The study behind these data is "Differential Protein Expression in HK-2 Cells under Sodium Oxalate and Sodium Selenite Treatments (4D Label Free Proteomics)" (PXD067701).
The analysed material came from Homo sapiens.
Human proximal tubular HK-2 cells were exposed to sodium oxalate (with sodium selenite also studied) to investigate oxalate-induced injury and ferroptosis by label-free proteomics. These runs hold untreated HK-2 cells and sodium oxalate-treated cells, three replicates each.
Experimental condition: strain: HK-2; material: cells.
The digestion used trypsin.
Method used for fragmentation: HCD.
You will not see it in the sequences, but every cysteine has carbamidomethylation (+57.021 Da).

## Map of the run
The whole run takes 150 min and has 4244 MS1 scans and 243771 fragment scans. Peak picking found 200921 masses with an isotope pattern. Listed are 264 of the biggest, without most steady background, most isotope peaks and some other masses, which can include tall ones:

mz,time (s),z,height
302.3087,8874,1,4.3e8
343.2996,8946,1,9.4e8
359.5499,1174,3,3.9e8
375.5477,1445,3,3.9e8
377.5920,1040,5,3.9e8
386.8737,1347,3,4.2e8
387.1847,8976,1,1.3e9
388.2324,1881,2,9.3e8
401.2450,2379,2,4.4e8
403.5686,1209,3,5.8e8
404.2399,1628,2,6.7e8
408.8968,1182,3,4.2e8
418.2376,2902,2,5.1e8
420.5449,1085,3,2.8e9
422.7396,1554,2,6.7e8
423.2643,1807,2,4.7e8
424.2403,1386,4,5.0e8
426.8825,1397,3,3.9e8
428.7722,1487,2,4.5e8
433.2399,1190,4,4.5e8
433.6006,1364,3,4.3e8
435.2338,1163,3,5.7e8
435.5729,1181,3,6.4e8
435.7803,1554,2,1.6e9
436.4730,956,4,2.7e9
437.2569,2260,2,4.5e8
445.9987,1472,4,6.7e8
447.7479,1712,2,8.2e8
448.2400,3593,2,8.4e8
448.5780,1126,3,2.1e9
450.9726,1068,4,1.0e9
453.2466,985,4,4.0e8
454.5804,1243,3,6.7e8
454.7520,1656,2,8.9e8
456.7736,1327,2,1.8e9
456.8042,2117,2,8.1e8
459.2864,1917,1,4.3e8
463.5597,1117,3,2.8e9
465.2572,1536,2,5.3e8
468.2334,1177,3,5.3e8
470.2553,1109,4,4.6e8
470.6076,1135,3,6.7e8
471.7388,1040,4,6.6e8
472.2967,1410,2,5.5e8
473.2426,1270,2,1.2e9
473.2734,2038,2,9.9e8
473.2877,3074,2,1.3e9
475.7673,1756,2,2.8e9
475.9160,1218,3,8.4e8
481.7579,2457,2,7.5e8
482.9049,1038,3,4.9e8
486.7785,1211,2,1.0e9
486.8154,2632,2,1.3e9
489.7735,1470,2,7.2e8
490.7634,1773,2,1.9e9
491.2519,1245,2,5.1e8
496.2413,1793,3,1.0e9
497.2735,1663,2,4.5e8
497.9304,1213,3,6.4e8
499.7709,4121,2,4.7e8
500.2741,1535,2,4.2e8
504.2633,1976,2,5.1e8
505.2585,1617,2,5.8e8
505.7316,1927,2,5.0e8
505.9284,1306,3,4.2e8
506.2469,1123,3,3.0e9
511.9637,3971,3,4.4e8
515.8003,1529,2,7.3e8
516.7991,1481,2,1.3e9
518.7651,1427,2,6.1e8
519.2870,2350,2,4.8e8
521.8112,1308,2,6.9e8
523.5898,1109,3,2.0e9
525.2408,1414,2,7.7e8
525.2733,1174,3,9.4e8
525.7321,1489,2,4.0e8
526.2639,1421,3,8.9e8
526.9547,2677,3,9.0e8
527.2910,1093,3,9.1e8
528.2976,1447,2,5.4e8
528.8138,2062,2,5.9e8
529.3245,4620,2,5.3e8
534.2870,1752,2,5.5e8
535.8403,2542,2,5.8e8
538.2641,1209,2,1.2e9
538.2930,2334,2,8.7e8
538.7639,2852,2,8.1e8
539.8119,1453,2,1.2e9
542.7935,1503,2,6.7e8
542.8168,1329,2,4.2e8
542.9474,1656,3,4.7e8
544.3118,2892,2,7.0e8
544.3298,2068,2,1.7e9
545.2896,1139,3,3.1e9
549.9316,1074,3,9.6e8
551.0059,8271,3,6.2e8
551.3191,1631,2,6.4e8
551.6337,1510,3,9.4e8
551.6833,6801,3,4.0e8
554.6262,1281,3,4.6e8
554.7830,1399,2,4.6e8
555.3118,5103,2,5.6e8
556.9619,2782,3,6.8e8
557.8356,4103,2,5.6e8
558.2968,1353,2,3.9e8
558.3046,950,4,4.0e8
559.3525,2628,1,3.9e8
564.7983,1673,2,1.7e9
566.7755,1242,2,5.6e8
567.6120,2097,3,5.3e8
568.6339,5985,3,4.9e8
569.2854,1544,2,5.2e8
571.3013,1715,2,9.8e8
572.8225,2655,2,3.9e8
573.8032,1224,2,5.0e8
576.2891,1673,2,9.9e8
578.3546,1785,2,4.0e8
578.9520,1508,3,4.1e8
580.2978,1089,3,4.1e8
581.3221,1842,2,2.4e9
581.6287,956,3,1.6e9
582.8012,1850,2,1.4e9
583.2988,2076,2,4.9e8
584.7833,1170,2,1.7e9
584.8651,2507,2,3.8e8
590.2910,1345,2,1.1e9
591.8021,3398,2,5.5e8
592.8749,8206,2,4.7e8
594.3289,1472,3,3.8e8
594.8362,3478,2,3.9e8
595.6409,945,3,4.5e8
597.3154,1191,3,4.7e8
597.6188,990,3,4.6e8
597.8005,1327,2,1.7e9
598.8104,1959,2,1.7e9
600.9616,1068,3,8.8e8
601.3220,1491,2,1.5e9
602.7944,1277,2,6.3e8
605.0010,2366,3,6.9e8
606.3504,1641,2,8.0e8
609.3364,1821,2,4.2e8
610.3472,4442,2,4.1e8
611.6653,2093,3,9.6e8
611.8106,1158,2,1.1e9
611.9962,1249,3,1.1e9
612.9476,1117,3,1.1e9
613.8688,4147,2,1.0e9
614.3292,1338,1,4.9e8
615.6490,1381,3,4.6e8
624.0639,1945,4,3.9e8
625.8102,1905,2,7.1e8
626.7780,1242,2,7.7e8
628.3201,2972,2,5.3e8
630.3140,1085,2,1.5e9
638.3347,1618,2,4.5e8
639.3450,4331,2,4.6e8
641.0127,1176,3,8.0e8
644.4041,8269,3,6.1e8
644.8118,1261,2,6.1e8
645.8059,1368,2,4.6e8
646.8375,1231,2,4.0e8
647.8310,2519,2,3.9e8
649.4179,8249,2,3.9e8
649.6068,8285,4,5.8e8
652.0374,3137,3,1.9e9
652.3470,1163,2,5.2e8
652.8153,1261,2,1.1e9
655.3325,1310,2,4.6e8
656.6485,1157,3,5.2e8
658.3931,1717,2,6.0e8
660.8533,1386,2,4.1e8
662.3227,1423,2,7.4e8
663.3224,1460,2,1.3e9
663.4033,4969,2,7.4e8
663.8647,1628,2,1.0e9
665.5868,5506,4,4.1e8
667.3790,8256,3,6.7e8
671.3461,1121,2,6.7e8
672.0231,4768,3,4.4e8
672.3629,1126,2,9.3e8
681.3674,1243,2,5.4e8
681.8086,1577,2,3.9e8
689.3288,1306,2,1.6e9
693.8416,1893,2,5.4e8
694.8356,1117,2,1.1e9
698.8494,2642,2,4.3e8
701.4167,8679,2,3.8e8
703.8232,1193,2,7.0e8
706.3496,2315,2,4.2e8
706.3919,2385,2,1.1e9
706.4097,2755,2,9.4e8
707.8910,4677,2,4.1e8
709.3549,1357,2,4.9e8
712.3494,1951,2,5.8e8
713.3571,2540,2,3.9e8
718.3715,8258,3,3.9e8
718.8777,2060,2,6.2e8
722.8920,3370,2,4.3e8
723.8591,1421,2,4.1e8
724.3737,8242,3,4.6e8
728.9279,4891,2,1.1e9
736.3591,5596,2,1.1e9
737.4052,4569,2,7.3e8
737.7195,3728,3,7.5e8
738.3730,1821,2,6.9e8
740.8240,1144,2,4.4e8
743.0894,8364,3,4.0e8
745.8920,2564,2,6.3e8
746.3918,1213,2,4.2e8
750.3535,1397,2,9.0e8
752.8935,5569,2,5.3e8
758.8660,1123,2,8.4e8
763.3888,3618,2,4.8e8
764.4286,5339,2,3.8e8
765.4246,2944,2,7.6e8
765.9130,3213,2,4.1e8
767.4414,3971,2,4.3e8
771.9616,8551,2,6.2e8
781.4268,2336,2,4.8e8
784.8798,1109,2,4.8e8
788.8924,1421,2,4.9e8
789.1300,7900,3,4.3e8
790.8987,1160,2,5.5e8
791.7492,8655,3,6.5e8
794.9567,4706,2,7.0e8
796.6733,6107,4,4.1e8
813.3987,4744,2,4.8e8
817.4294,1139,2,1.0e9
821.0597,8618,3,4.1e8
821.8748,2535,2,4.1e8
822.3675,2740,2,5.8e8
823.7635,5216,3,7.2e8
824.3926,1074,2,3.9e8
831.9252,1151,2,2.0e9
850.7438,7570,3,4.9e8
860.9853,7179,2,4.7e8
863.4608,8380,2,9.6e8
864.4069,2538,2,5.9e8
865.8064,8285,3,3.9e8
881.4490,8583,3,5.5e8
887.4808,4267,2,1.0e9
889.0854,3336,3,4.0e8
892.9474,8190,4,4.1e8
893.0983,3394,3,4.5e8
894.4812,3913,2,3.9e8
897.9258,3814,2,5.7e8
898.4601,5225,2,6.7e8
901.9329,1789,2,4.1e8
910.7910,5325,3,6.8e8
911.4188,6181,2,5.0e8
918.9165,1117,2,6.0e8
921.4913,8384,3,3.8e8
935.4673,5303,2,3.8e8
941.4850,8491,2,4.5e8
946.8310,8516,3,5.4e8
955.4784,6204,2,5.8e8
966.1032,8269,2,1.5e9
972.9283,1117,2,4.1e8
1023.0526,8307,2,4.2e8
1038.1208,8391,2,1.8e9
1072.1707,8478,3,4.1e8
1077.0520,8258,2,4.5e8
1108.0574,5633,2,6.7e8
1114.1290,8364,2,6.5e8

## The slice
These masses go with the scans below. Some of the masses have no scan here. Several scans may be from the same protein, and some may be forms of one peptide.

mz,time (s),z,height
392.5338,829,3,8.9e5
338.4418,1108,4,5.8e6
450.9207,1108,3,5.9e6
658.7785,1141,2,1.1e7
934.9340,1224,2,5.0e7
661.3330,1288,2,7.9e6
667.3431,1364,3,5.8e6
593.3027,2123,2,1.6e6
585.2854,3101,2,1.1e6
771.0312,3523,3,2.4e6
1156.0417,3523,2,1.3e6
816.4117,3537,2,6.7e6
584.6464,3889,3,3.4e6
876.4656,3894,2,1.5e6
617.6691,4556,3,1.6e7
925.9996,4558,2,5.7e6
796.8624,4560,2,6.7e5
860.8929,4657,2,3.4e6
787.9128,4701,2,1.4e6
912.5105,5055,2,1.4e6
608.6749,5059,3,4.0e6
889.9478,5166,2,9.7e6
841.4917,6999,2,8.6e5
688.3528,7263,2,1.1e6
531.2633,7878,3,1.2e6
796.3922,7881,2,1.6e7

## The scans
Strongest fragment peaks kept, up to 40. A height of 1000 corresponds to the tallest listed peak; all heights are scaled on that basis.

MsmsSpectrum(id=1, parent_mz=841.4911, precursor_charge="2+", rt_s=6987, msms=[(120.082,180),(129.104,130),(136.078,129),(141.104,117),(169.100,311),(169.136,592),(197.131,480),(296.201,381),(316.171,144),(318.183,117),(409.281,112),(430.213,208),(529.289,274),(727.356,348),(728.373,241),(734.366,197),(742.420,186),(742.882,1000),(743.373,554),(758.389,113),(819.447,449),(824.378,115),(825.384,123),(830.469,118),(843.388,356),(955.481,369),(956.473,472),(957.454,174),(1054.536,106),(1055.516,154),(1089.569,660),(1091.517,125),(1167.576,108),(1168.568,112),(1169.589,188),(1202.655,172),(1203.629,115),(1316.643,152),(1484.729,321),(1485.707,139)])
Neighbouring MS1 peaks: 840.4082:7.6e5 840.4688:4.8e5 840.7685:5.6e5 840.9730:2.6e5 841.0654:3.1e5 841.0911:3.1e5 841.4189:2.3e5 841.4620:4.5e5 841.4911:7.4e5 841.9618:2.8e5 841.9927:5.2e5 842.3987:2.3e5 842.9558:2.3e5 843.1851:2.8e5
Fragment annotation: 120.082 imm F, 1089.569 y9, 1202.655 y10
Match: LAPVVIPAQFLEEQK (uncertain, 60%)
Source protein: Disks large homolog 5 (DLG5, Q8TDM6), if the peptide is right

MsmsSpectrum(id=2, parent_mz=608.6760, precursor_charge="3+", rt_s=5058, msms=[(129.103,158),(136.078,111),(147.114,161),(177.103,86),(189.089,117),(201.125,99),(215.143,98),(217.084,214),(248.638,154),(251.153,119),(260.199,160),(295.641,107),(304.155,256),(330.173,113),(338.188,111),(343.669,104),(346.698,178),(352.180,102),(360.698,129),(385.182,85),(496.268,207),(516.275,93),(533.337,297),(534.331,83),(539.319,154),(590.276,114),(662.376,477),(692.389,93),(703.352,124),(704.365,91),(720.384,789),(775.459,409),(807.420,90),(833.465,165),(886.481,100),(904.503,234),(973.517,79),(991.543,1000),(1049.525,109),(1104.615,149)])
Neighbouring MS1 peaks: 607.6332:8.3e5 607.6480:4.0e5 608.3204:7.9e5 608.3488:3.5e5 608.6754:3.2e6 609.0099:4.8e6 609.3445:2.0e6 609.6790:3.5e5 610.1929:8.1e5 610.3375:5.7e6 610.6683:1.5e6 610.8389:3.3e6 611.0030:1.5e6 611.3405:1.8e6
Fragment annotation: 129.103 y1-H2O, 147.114 y1, 189.089 int. SE-CO, 201.125 int. IS, 215.143 y4-NH3²⁺, 217.084 int. SE, 251.153 b2, 260.199 y2, 295.641 b5-NH3²⁺, 304.155 b5²⁺, 352.180 b6-NH3²⁺, 360.698 b6²⁺, 496.268 y9²⁺, 516.275 b9-H2O²⁺, 533.337 y5, 590.276 b5-NH3, 662.376 y6, 692.389 a6, 703.352 b6-NH3, 720.384 b6, 775.459 y7, 833.465 b7, 886.481 y8-H2O, 904.503 y8, 973.517 y9-H2O, 991.543 y9, 1049.525 b9, 1104.615 y10
Match: LHNNQLISELESSVIK (secure, 99%)
Source protein: Cytospin-B (SPECC1, Q5M775)

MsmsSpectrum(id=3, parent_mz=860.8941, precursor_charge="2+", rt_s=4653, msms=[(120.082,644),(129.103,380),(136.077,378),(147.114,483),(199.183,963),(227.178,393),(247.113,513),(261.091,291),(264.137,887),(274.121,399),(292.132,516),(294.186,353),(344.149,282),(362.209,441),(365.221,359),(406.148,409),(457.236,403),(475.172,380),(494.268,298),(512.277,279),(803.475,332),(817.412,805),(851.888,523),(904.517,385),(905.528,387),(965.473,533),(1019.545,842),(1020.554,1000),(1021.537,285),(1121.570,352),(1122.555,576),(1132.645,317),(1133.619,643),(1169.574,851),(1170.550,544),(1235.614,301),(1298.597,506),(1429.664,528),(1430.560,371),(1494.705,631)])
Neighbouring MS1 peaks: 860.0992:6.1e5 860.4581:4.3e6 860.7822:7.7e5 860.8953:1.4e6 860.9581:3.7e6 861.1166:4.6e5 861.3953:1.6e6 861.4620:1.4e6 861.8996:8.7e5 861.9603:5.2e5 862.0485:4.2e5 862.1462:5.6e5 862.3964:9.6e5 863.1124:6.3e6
Fragment annotation: 120.082 imm F, 129.103 y1-H2O, 136.077 imm Y, 147.114 y1, 264.137 a2, 274.121 b2-H2O, 292.132 b2, 294.186 y2, 365.221 y3, 406.148 b3-NH3, 494.268 y4, 851.888 p-H2O²⁺, 965.473 y8, 1169.574 y10, 1298.597 y11, 1429.664 y12
Match: QYMEGFNDELEAFK (secure, 99%)
Source protein: Hsp90 co-chaperone Cdc37 (CDC37, Q16543)

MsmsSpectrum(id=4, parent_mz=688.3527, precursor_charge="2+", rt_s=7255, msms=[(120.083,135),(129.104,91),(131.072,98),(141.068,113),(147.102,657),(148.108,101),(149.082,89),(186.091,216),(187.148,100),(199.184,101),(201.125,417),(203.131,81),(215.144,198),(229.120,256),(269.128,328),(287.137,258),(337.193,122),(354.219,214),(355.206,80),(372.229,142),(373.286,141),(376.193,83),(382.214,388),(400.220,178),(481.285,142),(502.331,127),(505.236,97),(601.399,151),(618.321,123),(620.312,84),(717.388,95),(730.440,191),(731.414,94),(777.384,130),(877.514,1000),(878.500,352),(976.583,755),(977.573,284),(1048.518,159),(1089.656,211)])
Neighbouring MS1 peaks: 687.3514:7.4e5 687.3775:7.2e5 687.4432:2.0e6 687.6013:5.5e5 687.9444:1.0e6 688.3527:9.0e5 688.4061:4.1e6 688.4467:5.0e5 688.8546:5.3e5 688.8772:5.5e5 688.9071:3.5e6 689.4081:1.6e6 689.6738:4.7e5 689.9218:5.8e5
Fragment annotation: 120.083 imm F, 129.104 y1-H2O, 201.125 a2, 229.120 b2, 620.312 y4, 1048.518 y8
Match: DIVDEAIYYFK (uncertain, 40%)
Source protein: Actin-related protein 2/3 complex subunit 3 (ARPC3, O15145), if the peptide is right

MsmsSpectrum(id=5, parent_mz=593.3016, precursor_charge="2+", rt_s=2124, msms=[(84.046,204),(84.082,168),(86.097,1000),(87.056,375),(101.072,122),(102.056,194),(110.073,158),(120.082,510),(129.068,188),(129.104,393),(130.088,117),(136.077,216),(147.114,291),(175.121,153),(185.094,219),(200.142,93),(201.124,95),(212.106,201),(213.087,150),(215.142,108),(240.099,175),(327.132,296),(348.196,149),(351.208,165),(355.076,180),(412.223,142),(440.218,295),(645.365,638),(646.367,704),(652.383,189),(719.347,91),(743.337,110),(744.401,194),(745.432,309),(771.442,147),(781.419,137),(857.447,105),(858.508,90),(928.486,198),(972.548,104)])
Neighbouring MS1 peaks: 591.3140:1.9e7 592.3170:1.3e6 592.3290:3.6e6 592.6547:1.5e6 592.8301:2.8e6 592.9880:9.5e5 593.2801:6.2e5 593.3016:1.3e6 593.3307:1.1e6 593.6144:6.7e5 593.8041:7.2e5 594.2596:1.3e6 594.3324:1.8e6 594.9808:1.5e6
Fragment annotation: 84.046 imm E-H2O, 84.082 imm K-NH3, 86.097 imm L/I, 101.072 imm Q, 102.056 a1, 120.082 imm F, 129.104 y1-H2O, 130.088 y1-NH3, 147.114 y1, 240.099 b2-H2O, 351.208 y3, 781.419 y7, 928.486 y8
Match: EQFESTIGFK (favoured, 70%)
Source protein: Band 4.1-like protein 2 (EPB41L2, O43491) (or a close relative), if the peptide is right

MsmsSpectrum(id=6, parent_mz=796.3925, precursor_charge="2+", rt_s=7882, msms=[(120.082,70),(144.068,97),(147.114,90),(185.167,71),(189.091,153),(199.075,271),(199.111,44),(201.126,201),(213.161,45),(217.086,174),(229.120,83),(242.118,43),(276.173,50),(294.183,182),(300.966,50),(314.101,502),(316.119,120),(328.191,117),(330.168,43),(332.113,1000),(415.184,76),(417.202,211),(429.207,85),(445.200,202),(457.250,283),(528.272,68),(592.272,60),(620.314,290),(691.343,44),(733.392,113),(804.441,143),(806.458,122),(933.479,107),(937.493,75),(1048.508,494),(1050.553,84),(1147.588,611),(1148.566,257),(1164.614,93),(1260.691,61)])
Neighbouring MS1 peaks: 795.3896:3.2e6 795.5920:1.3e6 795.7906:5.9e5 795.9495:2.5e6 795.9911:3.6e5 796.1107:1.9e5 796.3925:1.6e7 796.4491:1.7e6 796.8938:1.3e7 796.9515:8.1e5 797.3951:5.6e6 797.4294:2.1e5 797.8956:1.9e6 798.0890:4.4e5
Fragment annotation: 120.082 imm F, 147.114 y1, 185.167 int. IV-CO, 189.091 a2, 199.075 b2-H2O, 201.126 int. DI-CO, 213.161 int. IV, 217.086 b2, 229.120 int. DI, 276.173 y2-H2O, 294.183 y2, 314.101 b3-H2O, 316.119 int. DEA, 328.191 int. DIV, 330.168 int. TDI, 332.113 b3, 415.184 int. VDEA, 417.202 a4, 445.200 b4, 457.250 y3, 620.314 y4, 733.392 y5, 804.441 y6, 933.479 y7, 1048.508 y8, 1147.588 y9
Match: DTDIVDEAIYYFK (secure, 99%)
Source protein: Actin-related protein 2/3 complex subunit 3 (ARPC3, O15145)

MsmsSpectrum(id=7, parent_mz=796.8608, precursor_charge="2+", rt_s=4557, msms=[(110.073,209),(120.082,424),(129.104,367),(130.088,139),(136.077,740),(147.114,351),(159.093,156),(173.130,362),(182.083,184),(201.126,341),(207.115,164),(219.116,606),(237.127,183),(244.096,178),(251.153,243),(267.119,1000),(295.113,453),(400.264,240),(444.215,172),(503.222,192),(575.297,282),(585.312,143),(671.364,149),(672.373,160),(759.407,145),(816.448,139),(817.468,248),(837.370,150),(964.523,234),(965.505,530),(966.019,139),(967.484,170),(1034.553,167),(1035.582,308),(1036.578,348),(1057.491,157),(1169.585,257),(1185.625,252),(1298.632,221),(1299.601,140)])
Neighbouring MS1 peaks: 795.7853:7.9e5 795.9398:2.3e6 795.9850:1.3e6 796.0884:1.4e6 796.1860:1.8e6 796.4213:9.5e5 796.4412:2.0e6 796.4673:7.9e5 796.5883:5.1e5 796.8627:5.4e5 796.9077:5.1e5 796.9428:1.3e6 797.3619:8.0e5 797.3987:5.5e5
Fragment annotation: 120.082 imm F, 129.104 y1-H2O, 130.088 y1-NH3, 136.077 imm Y, 147.114 y1, 267.119 a2, 295.113 b2
Match: YMEGFNDELEAFK (outside chance, 25%)
Source protein: Hsp90 co-chaperone Cdc37 (CDC37, Q16543), if the peptide is right

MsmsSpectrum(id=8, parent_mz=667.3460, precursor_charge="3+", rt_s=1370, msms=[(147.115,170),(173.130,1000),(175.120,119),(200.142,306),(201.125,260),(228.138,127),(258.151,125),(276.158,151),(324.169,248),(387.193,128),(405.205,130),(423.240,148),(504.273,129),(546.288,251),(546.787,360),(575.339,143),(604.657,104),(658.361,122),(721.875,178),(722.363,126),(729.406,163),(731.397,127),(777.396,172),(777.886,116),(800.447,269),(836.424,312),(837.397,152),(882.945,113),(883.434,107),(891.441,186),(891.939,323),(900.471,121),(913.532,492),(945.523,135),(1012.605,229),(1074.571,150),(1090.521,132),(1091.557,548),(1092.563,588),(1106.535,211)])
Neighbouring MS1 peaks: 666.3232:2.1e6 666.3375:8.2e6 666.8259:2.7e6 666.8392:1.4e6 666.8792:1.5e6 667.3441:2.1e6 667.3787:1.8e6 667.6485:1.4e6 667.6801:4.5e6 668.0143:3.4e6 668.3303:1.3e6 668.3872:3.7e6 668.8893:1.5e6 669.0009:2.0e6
Fragment annotation: 147.115 y1, 173.130 a2, 201.125 b2, 258.151 y2-H2O, 276.158 y2, 387.193 y3-H2O, 405.205 y3, 504.273 y4, 721.875 y13²⁺, 731.397 y6, 777.396 y14-NH3²⁺, 836.424 y15²⁺, 891.441 y16-H2O²⁺, 891.939 y16-NH3²⁺, 945.523 y8, 1074.571 y9
Match: SLQTQGSSHETLNIVEEK (secure, 99%)
Source protein: Band 4.1-like protein 2 (EPB41L2, O43491)

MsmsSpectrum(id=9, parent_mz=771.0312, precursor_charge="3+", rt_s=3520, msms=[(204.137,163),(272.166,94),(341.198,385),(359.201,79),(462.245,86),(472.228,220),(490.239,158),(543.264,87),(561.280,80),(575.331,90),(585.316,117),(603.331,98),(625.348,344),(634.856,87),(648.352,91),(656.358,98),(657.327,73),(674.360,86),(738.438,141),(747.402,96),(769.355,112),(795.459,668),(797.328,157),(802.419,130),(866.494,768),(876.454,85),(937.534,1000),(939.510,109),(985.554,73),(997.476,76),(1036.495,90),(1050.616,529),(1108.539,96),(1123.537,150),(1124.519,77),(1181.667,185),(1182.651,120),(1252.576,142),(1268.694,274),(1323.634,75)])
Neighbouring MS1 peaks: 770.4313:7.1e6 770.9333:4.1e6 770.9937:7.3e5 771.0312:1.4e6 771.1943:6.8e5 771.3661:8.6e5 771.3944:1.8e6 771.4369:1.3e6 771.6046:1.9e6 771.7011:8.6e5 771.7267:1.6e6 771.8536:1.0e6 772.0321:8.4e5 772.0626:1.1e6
Fragment annotation: 747.402 y6, 876.454 y7, 1036.495 y8, 1252.576 y10
Match: ATEASAVEQTAESCEVQEMLK (uncertain, 60%)
Source protein: Cytospin-B (SPECC1, Q5M775), if the peptide is right

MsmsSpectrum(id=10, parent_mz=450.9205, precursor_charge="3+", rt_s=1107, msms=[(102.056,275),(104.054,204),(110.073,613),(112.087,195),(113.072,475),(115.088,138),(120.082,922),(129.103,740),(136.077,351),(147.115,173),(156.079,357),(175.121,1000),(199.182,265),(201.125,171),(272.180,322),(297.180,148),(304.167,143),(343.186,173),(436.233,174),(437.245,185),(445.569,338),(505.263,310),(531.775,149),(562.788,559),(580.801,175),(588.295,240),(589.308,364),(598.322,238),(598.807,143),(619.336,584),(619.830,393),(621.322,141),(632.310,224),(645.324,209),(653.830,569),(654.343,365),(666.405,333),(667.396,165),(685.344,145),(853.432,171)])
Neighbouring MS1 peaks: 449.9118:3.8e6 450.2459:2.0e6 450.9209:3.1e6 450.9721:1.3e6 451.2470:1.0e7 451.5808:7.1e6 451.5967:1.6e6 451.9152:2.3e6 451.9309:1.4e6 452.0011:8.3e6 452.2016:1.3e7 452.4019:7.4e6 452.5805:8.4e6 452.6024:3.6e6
Fragment annotation: 102.056 imm E, 110.073 imm H, 112.087 imm R-NH3, 120.082 imm F, 175.121 y1, 199.182 a2, 304.167 y2, 505.263 y8²⁺, 562.788 y9²⁺, 588.295 y4, 619.336 y10²⁺, 666.405 b6, 685.344 y5, 853.432 y7
Match: LIDRPAPHFER (secure, 99%)
Source protein: Band 4.1-like protein 2 (EPB41L2, O43491) (or a close relative)

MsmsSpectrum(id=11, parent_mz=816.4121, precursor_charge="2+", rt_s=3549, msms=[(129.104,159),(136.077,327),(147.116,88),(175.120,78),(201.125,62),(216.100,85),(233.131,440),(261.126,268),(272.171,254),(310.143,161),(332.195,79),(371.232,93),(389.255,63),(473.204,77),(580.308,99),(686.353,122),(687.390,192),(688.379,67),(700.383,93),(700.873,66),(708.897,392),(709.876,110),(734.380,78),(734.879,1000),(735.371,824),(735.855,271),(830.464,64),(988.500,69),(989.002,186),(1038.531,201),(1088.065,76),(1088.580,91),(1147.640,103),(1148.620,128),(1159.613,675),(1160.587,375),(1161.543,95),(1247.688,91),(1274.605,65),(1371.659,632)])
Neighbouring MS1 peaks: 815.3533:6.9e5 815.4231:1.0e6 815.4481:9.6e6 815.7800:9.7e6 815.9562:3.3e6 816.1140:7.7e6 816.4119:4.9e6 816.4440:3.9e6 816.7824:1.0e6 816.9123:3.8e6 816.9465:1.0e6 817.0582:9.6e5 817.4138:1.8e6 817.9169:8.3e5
Fragment annotation: 136.077 imm Y, 175.120 y1, 216.100 int. SQ, 233.131 a2, 261.126 b2, 310.143 int. PPD, 389.255 y3, 473.204 b4, 580.308 y10²⁺, 686.353 y12²⁺, 734.380 y6, 734.879 y13²⁺, 1159.613 y10, 1274.605 y11, 1371.659 y12
Match: YPPDPSQLTEDITR (secure, 99%)
Source protein: Band 4.1-like protein 2 (EPB41L2, O43491)

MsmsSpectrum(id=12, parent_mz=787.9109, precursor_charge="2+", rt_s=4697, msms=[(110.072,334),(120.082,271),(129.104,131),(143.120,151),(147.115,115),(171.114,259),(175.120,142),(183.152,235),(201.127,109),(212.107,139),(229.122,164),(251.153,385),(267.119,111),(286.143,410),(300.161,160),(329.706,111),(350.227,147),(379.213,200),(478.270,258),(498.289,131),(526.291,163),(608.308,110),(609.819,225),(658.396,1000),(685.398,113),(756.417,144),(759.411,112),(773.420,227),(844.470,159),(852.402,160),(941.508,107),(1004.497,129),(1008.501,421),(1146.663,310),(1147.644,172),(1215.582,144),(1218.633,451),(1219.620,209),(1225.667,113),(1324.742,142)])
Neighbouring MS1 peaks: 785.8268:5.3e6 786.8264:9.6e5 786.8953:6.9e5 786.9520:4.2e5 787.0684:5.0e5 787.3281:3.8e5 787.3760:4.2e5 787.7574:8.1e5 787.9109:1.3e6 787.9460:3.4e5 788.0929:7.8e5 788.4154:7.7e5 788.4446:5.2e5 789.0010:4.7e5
Fragment annotation: 129.104 y1-H2O, 147.115 y1, 201.127 a2, 229.122 b2, 286.143 b3, 478.270 y4, 609.819 y11²⁺, 852.402 y7, 1008.501 y9, 1218.633 y11
Match: LDGAPIGVMDQSLMK (secure, 99%)
Source protein: Band 4.1-like protein 2 (EPB41L2, O43491)

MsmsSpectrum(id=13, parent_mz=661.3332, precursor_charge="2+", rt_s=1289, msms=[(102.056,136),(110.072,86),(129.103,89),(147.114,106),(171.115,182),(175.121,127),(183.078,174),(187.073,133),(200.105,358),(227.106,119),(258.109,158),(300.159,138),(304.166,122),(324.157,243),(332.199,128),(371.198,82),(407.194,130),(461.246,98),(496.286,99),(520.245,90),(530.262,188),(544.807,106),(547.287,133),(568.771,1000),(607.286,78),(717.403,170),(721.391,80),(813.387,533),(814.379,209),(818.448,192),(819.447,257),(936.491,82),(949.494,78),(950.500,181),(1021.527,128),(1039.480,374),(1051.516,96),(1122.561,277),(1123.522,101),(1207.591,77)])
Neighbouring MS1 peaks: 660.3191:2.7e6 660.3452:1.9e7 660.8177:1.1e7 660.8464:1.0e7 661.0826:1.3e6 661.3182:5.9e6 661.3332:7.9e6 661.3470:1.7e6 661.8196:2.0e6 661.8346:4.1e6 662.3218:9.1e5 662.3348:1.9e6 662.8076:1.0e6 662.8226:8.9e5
Fragment annotation: 102.056 imm E, 129.103 y1-H2O, 147.114 y1, 183.078 b2-NH3, 200.105 b2, 332.199 y3, 461.246 y4, 721.391 y6, 936.491 y8, 1051.516 y9, 1122.561 y10
Match: AQADSQFLENAK (secure, 99%)
Source protein: Band 4.1-like protein 2 (EPB41L2, O43491)

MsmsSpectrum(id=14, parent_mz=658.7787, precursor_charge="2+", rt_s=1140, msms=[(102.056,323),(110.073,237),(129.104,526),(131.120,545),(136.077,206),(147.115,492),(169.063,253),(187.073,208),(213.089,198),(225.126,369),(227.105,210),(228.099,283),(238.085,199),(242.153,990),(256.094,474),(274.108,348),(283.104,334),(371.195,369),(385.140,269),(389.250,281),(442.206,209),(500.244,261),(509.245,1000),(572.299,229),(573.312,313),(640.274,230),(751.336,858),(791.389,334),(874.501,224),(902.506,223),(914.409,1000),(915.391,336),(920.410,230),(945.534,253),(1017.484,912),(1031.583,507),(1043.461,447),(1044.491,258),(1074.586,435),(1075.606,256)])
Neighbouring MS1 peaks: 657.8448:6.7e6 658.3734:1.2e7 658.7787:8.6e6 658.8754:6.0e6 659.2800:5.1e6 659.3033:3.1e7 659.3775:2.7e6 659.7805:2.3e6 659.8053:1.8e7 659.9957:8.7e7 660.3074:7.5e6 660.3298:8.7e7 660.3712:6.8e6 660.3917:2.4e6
Fragment annotation: 102.056 imm E, 129.104 y1-H2O, 136.077 imm Y, 147.115 y1, 256.094 b3-H2O, 274.108 b3, 385.140 b4-H2O, 751.336 y6, 914.409 y7
Match: DGTEYSCDLEK (favoured, 70%)
Source protein: Band 4.1-like protein 2 (EPB41L2, O43491), if the peptide is right

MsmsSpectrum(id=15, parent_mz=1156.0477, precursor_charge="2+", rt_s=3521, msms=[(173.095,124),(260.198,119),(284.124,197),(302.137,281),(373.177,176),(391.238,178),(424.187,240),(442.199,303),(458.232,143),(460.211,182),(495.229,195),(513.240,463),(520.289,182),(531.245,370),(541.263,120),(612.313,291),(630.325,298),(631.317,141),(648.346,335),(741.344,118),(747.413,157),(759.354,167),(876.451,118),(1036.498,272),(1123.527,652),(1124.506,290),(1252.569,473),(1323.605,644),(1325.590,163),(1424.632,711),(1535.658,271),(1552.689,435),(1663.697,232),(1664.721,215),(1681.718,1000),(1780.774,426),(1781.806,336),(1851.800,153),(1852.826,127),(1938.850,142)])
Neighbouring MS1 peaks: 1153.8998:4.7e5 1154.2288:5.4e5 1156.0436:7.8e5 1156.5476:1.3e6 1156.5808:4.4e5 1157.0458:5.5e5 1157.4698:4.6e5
Fragment annotation: 173.095 b2, 260.198 y2, 284.124 b3-H2O, 302.137 b3, 373.177 b4, 391.238 y3, 442.199 b5-H2O, 458.232 int. VEQT, 460.211 b5, 513.240 b6-H2O, 520.289 y4, 531.245 b6, 612.313 b7-H2O, 630.325 y5-H2O, 631.317 y5-NH3, 648.346 y5, 741.344 b8-H2O, 747.413 y6, 759.354 b8, 876.451 y7, 1036.498 y8, 1123.527 y9, 1252.569 y10, 1323.605 y11, 1424.632 y12, 1535.658 y13-NH3, 1552.689 y13, 1663.697 b16, 1664.721 y14-NH3, 1681.718 y14, 1780.774 y15, 1938.850 y17
Match: ATEASAVEQTAESCEVQEMLK (secure, 99%)
Source protein: Cytospin-B (SPECC1, Q5M775)

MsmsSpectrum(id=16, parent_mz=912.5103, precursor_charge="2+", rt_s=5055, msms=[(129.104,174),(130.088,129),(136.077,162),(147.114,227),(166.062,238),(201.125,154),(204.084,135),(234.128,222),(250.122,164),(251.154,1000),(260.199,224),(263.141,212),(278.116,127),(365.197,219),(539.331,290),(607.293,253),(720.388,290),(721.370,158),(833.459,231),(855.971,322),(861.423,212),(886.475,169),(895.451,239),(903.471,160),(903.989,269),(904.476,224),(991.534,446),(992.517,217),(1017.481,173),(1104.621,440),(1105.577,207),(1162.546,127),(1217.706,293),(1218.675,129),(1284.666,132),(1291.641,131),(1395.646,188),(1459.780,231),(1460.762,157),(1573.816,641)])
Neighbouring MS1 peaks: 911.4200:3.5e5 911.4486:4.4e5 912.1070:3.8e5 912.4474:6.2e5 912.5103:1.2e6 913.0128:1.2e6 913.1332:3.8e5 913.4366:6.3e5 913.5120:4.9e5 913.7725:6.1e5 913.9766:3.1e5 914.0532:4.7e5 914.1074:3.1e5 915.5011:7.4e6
Same neutral mass as scan 2, in a different charge state and at about the same time. The peaks in common include scan 2's b2, b6, b7, y1, y2, y9 and y10.
Fragment annotation: 129.104 y1-H2O, 130.088 y1-NH3, 147.114 y1, 201.125 int. IS, 251.154 b2, 260.199 y2, 365.197 b3, 607.293 b5, 720.388 b6, 833.459 b7, 855.971 y15²⁺, 886.475 y8-H2O, 903.471 b8-NH3, 903.989 p-NH3²⁺, 991.534 y9, 1104.621 y10, 1217.706 y11, 1291.641 b11, 1459.780 y13, 1573.816 y14
Match: LHNNQLISELESSVIK (secure, 99%)
Source protein: Cytospin-B (SPECC1, Q5M775)

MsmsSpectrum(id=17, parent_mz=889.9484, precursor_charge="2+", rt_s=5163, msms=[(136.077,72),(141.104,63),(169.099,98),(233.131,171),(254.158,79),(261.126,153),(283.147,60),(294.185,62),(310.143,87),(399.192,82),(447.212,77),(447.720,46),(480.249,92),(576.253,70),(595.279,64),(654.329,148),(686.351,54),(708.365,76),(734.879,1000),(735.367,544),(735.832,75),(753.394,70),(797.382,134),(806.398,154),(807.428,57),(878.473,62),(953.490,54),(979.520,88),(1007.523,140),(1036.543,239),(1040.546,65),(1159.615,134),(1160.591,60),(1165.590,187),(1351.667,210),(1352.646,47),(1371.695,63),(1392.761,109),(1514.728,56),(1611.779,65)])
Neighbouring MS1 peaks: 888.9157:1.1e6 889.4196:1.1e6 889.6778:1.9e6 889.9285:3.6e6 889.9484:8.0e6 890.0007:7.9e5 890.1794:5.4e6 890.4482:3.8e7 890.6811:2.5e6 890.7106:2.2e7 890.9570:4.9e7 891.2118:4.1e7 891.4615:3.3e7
Relative to scan 11, this peptide measures about 147.07 Da heavier. Recurring here: that scan's y10, y12²⁺ and y13²⁺.
Fragment annotation: 136.077 imm Y, 283.147 a2, 686.351 y12²⁺, 734.879 y13²⁺, 1159.615 y10, 1371.695 y12
Match: FYPPDPSQLTEDITR (uncertain, 60%)
Source protein: Band 4.1-like protein 2 (EPB41L2, O43491), if the peptide is right

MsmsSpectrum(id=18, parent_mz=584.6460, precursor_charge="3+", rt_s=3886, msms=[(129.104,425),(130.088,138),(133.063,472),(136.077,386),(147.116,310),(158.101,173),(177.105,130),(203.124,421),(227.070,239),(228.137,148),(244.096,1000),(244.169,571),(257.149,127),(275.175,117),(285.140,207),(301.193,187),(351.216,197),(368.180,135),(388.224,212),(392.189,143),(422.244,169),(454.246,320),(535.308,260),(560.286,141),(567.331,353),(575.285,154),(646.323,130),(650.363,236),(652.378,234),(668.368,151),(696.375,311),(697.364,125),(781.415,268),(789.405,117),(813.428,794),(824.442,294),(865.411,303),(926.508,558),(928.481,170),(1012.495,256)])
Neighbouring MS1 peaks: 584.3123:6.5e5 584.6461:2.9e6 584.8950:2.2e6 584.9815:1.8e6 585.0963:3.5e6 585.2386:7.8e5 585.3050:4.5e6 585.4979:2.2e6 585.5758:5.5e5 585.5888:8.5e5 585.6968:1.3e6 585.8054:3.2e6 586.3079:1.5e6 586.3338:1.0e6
Fragment annotation: 129.104 y1-H2O, 130.088 y1-NH3, 147.116 y1, 454.246 b4, 567.331 b5, 652.378 y6, 696.375 b6, 781.415 y7, 789.405 y14-H2O²⁺, 824.442 b7, 928.481 y8
Match: RPAELEQFESTIGFK (secure, 99%)
Source protein: Band 4.1-like protein 2 (EPB41L2, O43491)

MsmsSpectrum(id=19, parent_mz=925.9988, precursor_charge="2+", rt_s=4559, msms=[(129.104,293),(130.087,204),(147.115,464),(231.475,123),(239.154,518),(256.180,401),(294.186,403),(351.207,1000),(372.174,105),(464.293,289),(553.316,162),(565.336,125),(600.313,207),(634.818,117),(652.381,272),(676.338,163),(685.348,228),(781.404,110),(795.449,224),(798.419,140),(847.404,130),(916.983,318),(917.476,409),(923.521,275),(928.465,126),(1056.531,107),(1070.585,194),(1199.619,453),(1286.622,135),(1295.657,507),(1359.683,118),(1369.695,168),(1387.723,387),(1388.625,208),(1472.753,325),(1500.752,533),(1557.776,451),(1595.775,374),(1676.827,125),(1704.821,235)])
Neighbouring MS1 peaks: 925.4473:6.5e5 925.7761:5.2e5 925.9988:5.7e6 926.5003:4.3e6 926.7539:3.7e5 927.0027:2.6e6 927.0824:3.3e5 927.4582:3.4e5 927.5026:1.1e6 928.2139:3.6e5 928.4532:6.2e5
Compared with scan 18, this peptide measures about 99.07 Da heavier. Shared peaks include that scan's y1, y6, y7 and y8. Shifted by that mass: that scan's b4 to 553.316 (b5 here), b6 to 795.449 (b7 here), b7 to 923.521 (b8 here).
Fragment annotation: 129.104 y1-H2O, 130.087 y1-NH3, 147.115 y1, 239.154 b2-NH3, 256.180 b2, 294.186 y2, 351.207 y3, 464.293 y4, 553.316 b5, 565.336 y5, 600.313 b10²⁺, 634.818 b11-H2O²⁺, 652.381 y6, 685.348 b12-H2O²⁺, 781.404 y7, 795.449 b7, 798.419 y14²⁺, 916.983 p-H2O²⁺, 917.476 p-NH3²⁺, 923.521 b8, 928.465 y8, 1056.531 y9, 1070.585 b9, 1199.619 b10, 1286.622 b11, 1369.695 b12-H2O, 1387.723 b12, 1500.752 b13, 1557.776 b14, 1595.775 y14
Match: VRPAELEQFESTIGFK (secure, 99%)
Source protein: Band 4.1-like protein 2 (EPB41L2, O43491)

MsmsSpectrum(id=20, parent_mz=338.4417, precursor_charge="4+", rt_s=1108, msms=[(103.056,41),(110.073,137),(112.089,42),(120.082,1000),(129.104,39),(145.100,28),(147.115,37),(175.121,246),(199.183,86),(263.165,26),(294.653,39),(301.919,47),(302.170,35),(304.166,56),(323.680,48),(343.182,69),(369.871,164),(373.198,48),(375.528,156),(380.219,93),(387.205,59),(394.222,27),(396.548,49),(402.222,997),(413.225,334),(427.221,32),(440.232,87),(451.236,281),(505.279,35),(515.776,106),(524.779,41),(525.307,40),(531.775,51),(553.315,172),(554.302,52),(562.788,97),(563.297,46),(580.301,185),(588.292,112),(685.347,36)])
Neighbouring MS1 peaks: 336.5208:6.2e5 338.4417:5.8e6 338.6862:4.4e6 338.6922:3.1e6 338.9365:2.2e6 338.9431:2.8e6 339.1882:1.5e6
The same neutral mass as scan 10, at another charge and at about the same time. Shared peaks include scan 10's y1, y2, y4, y5 and y9²⁺.
Fragment annotation: 110.073 imm H, 112.089 imm R-NH3, 120.082 imm F, 175.121 y1, 199.183 a2, 294.653 y4²⁺, 304.166 y2, 343.182 y5²⁺, 375.528 y9³⁺, 413.225 y10³⁺, 427.221 y7²⁺, 440.232 int. DRPA, 451.236 y3, 505.279 y8²⁺, 515.776 b9-NH3²⁺, 562.788 y9²⁺, 580.301 b10-NH3²⁺, 588.292 y4, 685.347 y5
Match: LIDRPAPHFER (secure, 99%)
Source protein: Band 4.1-like protein 2 (EPB41L2, O43491) (or a close relative)

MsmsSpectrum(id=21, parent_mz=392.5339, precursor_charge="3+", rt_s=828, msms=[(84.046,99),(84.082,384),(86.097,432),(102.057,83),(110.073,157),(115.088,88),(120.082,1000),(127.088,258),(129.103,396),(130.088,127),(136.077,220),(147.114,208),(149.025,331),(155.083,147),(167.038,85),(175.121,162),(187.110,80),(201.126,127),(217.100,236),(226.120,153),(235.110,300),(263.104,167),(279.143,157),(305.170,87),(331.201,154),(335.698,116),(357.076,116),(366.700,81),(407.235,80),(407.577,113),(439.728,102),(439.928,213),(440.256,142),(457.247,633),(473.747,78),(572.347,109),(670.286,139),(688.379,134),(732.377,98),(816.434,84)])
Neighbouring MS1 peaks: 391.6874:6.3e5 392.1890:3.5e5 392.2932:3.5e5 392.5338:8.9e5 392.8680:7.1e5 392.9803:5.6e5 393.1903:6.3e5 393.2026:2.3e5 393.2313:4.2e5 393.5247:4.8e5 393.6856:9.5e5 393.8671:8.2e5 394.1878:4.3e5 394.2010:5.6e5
Fragment annotation: 84.046 imm Q-NH3, 84.082 imm K-NH3, 120.082 imm F, 129.103 y1-H2O, 130.088 y1-NH3, 147.114 y1, 235.110 a2, 263.104 b2, 331.201 y3, 457.247 y8²⁺, 688.379 y6, 816.434 y7
Match: FDPQNDKPSK (probable, 85%)
Source protein: Actin-related protein 2/3 complex subunit 3 (ARPC3, O15145)

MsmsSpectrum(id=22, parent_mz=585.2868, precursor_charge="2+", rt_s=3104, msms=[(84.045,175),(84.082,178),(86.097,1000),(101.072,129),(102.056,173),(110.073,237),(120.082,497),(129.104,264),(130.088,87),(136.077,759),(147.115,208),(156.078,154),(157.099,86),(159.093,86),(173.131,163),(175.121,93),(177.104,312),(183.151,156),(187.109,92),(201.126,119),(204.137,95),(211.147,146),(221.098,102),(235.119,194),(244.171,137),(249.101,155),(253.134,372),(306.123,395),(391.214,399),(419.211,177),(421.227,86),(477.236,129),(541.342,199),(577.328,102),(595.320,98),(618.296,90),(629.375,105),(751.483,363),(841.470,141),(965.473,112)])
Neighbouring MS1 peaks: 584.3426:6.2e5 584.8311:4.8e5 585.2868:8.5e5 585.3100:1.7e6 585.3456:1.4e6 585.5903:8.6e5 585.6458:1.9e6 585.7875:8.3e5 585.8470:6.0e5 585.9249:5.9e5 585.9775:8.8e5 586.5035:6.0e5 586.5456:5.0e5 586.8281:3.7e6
Fragment annotation: 84.045 imm E-H2O, 84.082 imm K-NH3, 86.097 imm L/I, 102.056 imm E, 120.082 imm F, 129.104 y1-H2O, 130.088 y1-NH3, 147.115 y1, 177.104 a2, 477.236 y4-NH3, 965.473 y8
Match: GFNDELEAFK (outside chance, 35%)
Source protein: Hsp90 co-chaperone Cdc37 (CDC37, Q16543), if the peptide is right

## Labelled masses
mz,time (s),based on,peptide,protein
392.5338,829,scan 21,FDPQNDKPSK,ARPC3
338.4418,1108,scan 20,LIDRPAPHFER,EPB41L2 (or a close relative)
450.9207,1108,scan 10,LIDRPAPHFER,EPB41L2 (or a close relative)
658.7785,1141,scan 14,DGTEYSCDLEK (uncertain),"EPB41L2, if the peptide is right"
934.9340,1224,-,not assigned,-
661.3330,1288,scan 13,AQADSQFLENAK,EPB41L2
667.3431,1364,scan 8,SLQTQGSSHETLNIVEEK,EPB41L2
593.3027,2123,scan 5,EQFESTIGFK (uncertain),"EPB41L2 (or a close relative), if the peptide is right"
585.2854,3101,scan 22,GFNDELEAFK (only a guess),"CDC37, if the peptide is right"
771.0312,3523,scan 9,ATEASAVEQTAESCEVQEMLK (uncertain),"SPECC1, if the peptide is right"
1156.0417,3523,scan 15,ATEASAVEQTAESCEVQEMLK,SPECC1
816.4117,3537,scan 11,YPPDPSQLTEDITR,EPB41L2
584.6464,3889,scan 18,RPAELEQFESTIGFK,EPB41L2
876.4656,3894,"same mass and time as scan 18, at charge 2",RPAELEQFESTIGFK,EPB41L2
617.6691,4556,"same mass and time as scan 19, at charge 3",VRPAELEQFESTIGFK,EPB41L2
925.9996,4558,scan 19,VRPAELEQFESTIGFK,EPB41L2
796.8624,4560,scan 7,YMEGFNDELEAFK (only a guess),"CDC37, if the peptide is right"
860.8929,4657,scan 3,QYMEGFNDELEAFK,CDC37
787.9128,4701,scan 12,LDGAPIGVMDQSLMK,EPB41L2
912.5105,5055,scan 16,LHNNQLISELESSVIK,SPECC1
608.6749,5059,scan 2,LHNNQLISELESSVIK,SPECC1
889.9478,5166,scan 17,FYPPDPSQLTEDITR (uncertain),"EPB41L2, if the peptide is right"
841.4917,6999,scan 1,LAPVVIPAQFLEEQK (uncertain),"DLG5, if the peptide is right"
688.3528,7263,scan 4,DIVDEAIYYFK (only a guess),"ARPC3, if the peptide is right"
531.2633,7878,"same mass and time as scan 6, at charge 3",DTDIVDEAIYYFK,ARPC3
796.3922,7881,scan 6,DTDIVDEAIYYFK,ARPC3

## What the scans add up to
- Scans 2, 15 and 16: 2 peptides of Cytospin-B (SPECC1, Q5M775). These scans cover residues 565-585 and 680-695 of its 1068 residues. Scan 9 may belong here too.
- Scans 6 and 21: 2 peptides of Actin-related protein 2/3 complex subunit 3 (ARPC3, O15145). These scans cover residues 38-50 and 149-158 of its 178 residues. Scan 4 may belong here too.
- Scans 8, 10, 11, 12, 13, 18, 19 and 20: 7 peptides of Band 4.1-like protein 2 (EPB41L2, O43491). These scans cover residues 297-310, 388-399, 459-474, 531-541, 551-565 and 676-693 of its 1005 residues. 1 of the peptides could also come from a close relative. Scans 5, 14 and 17 may belong here too.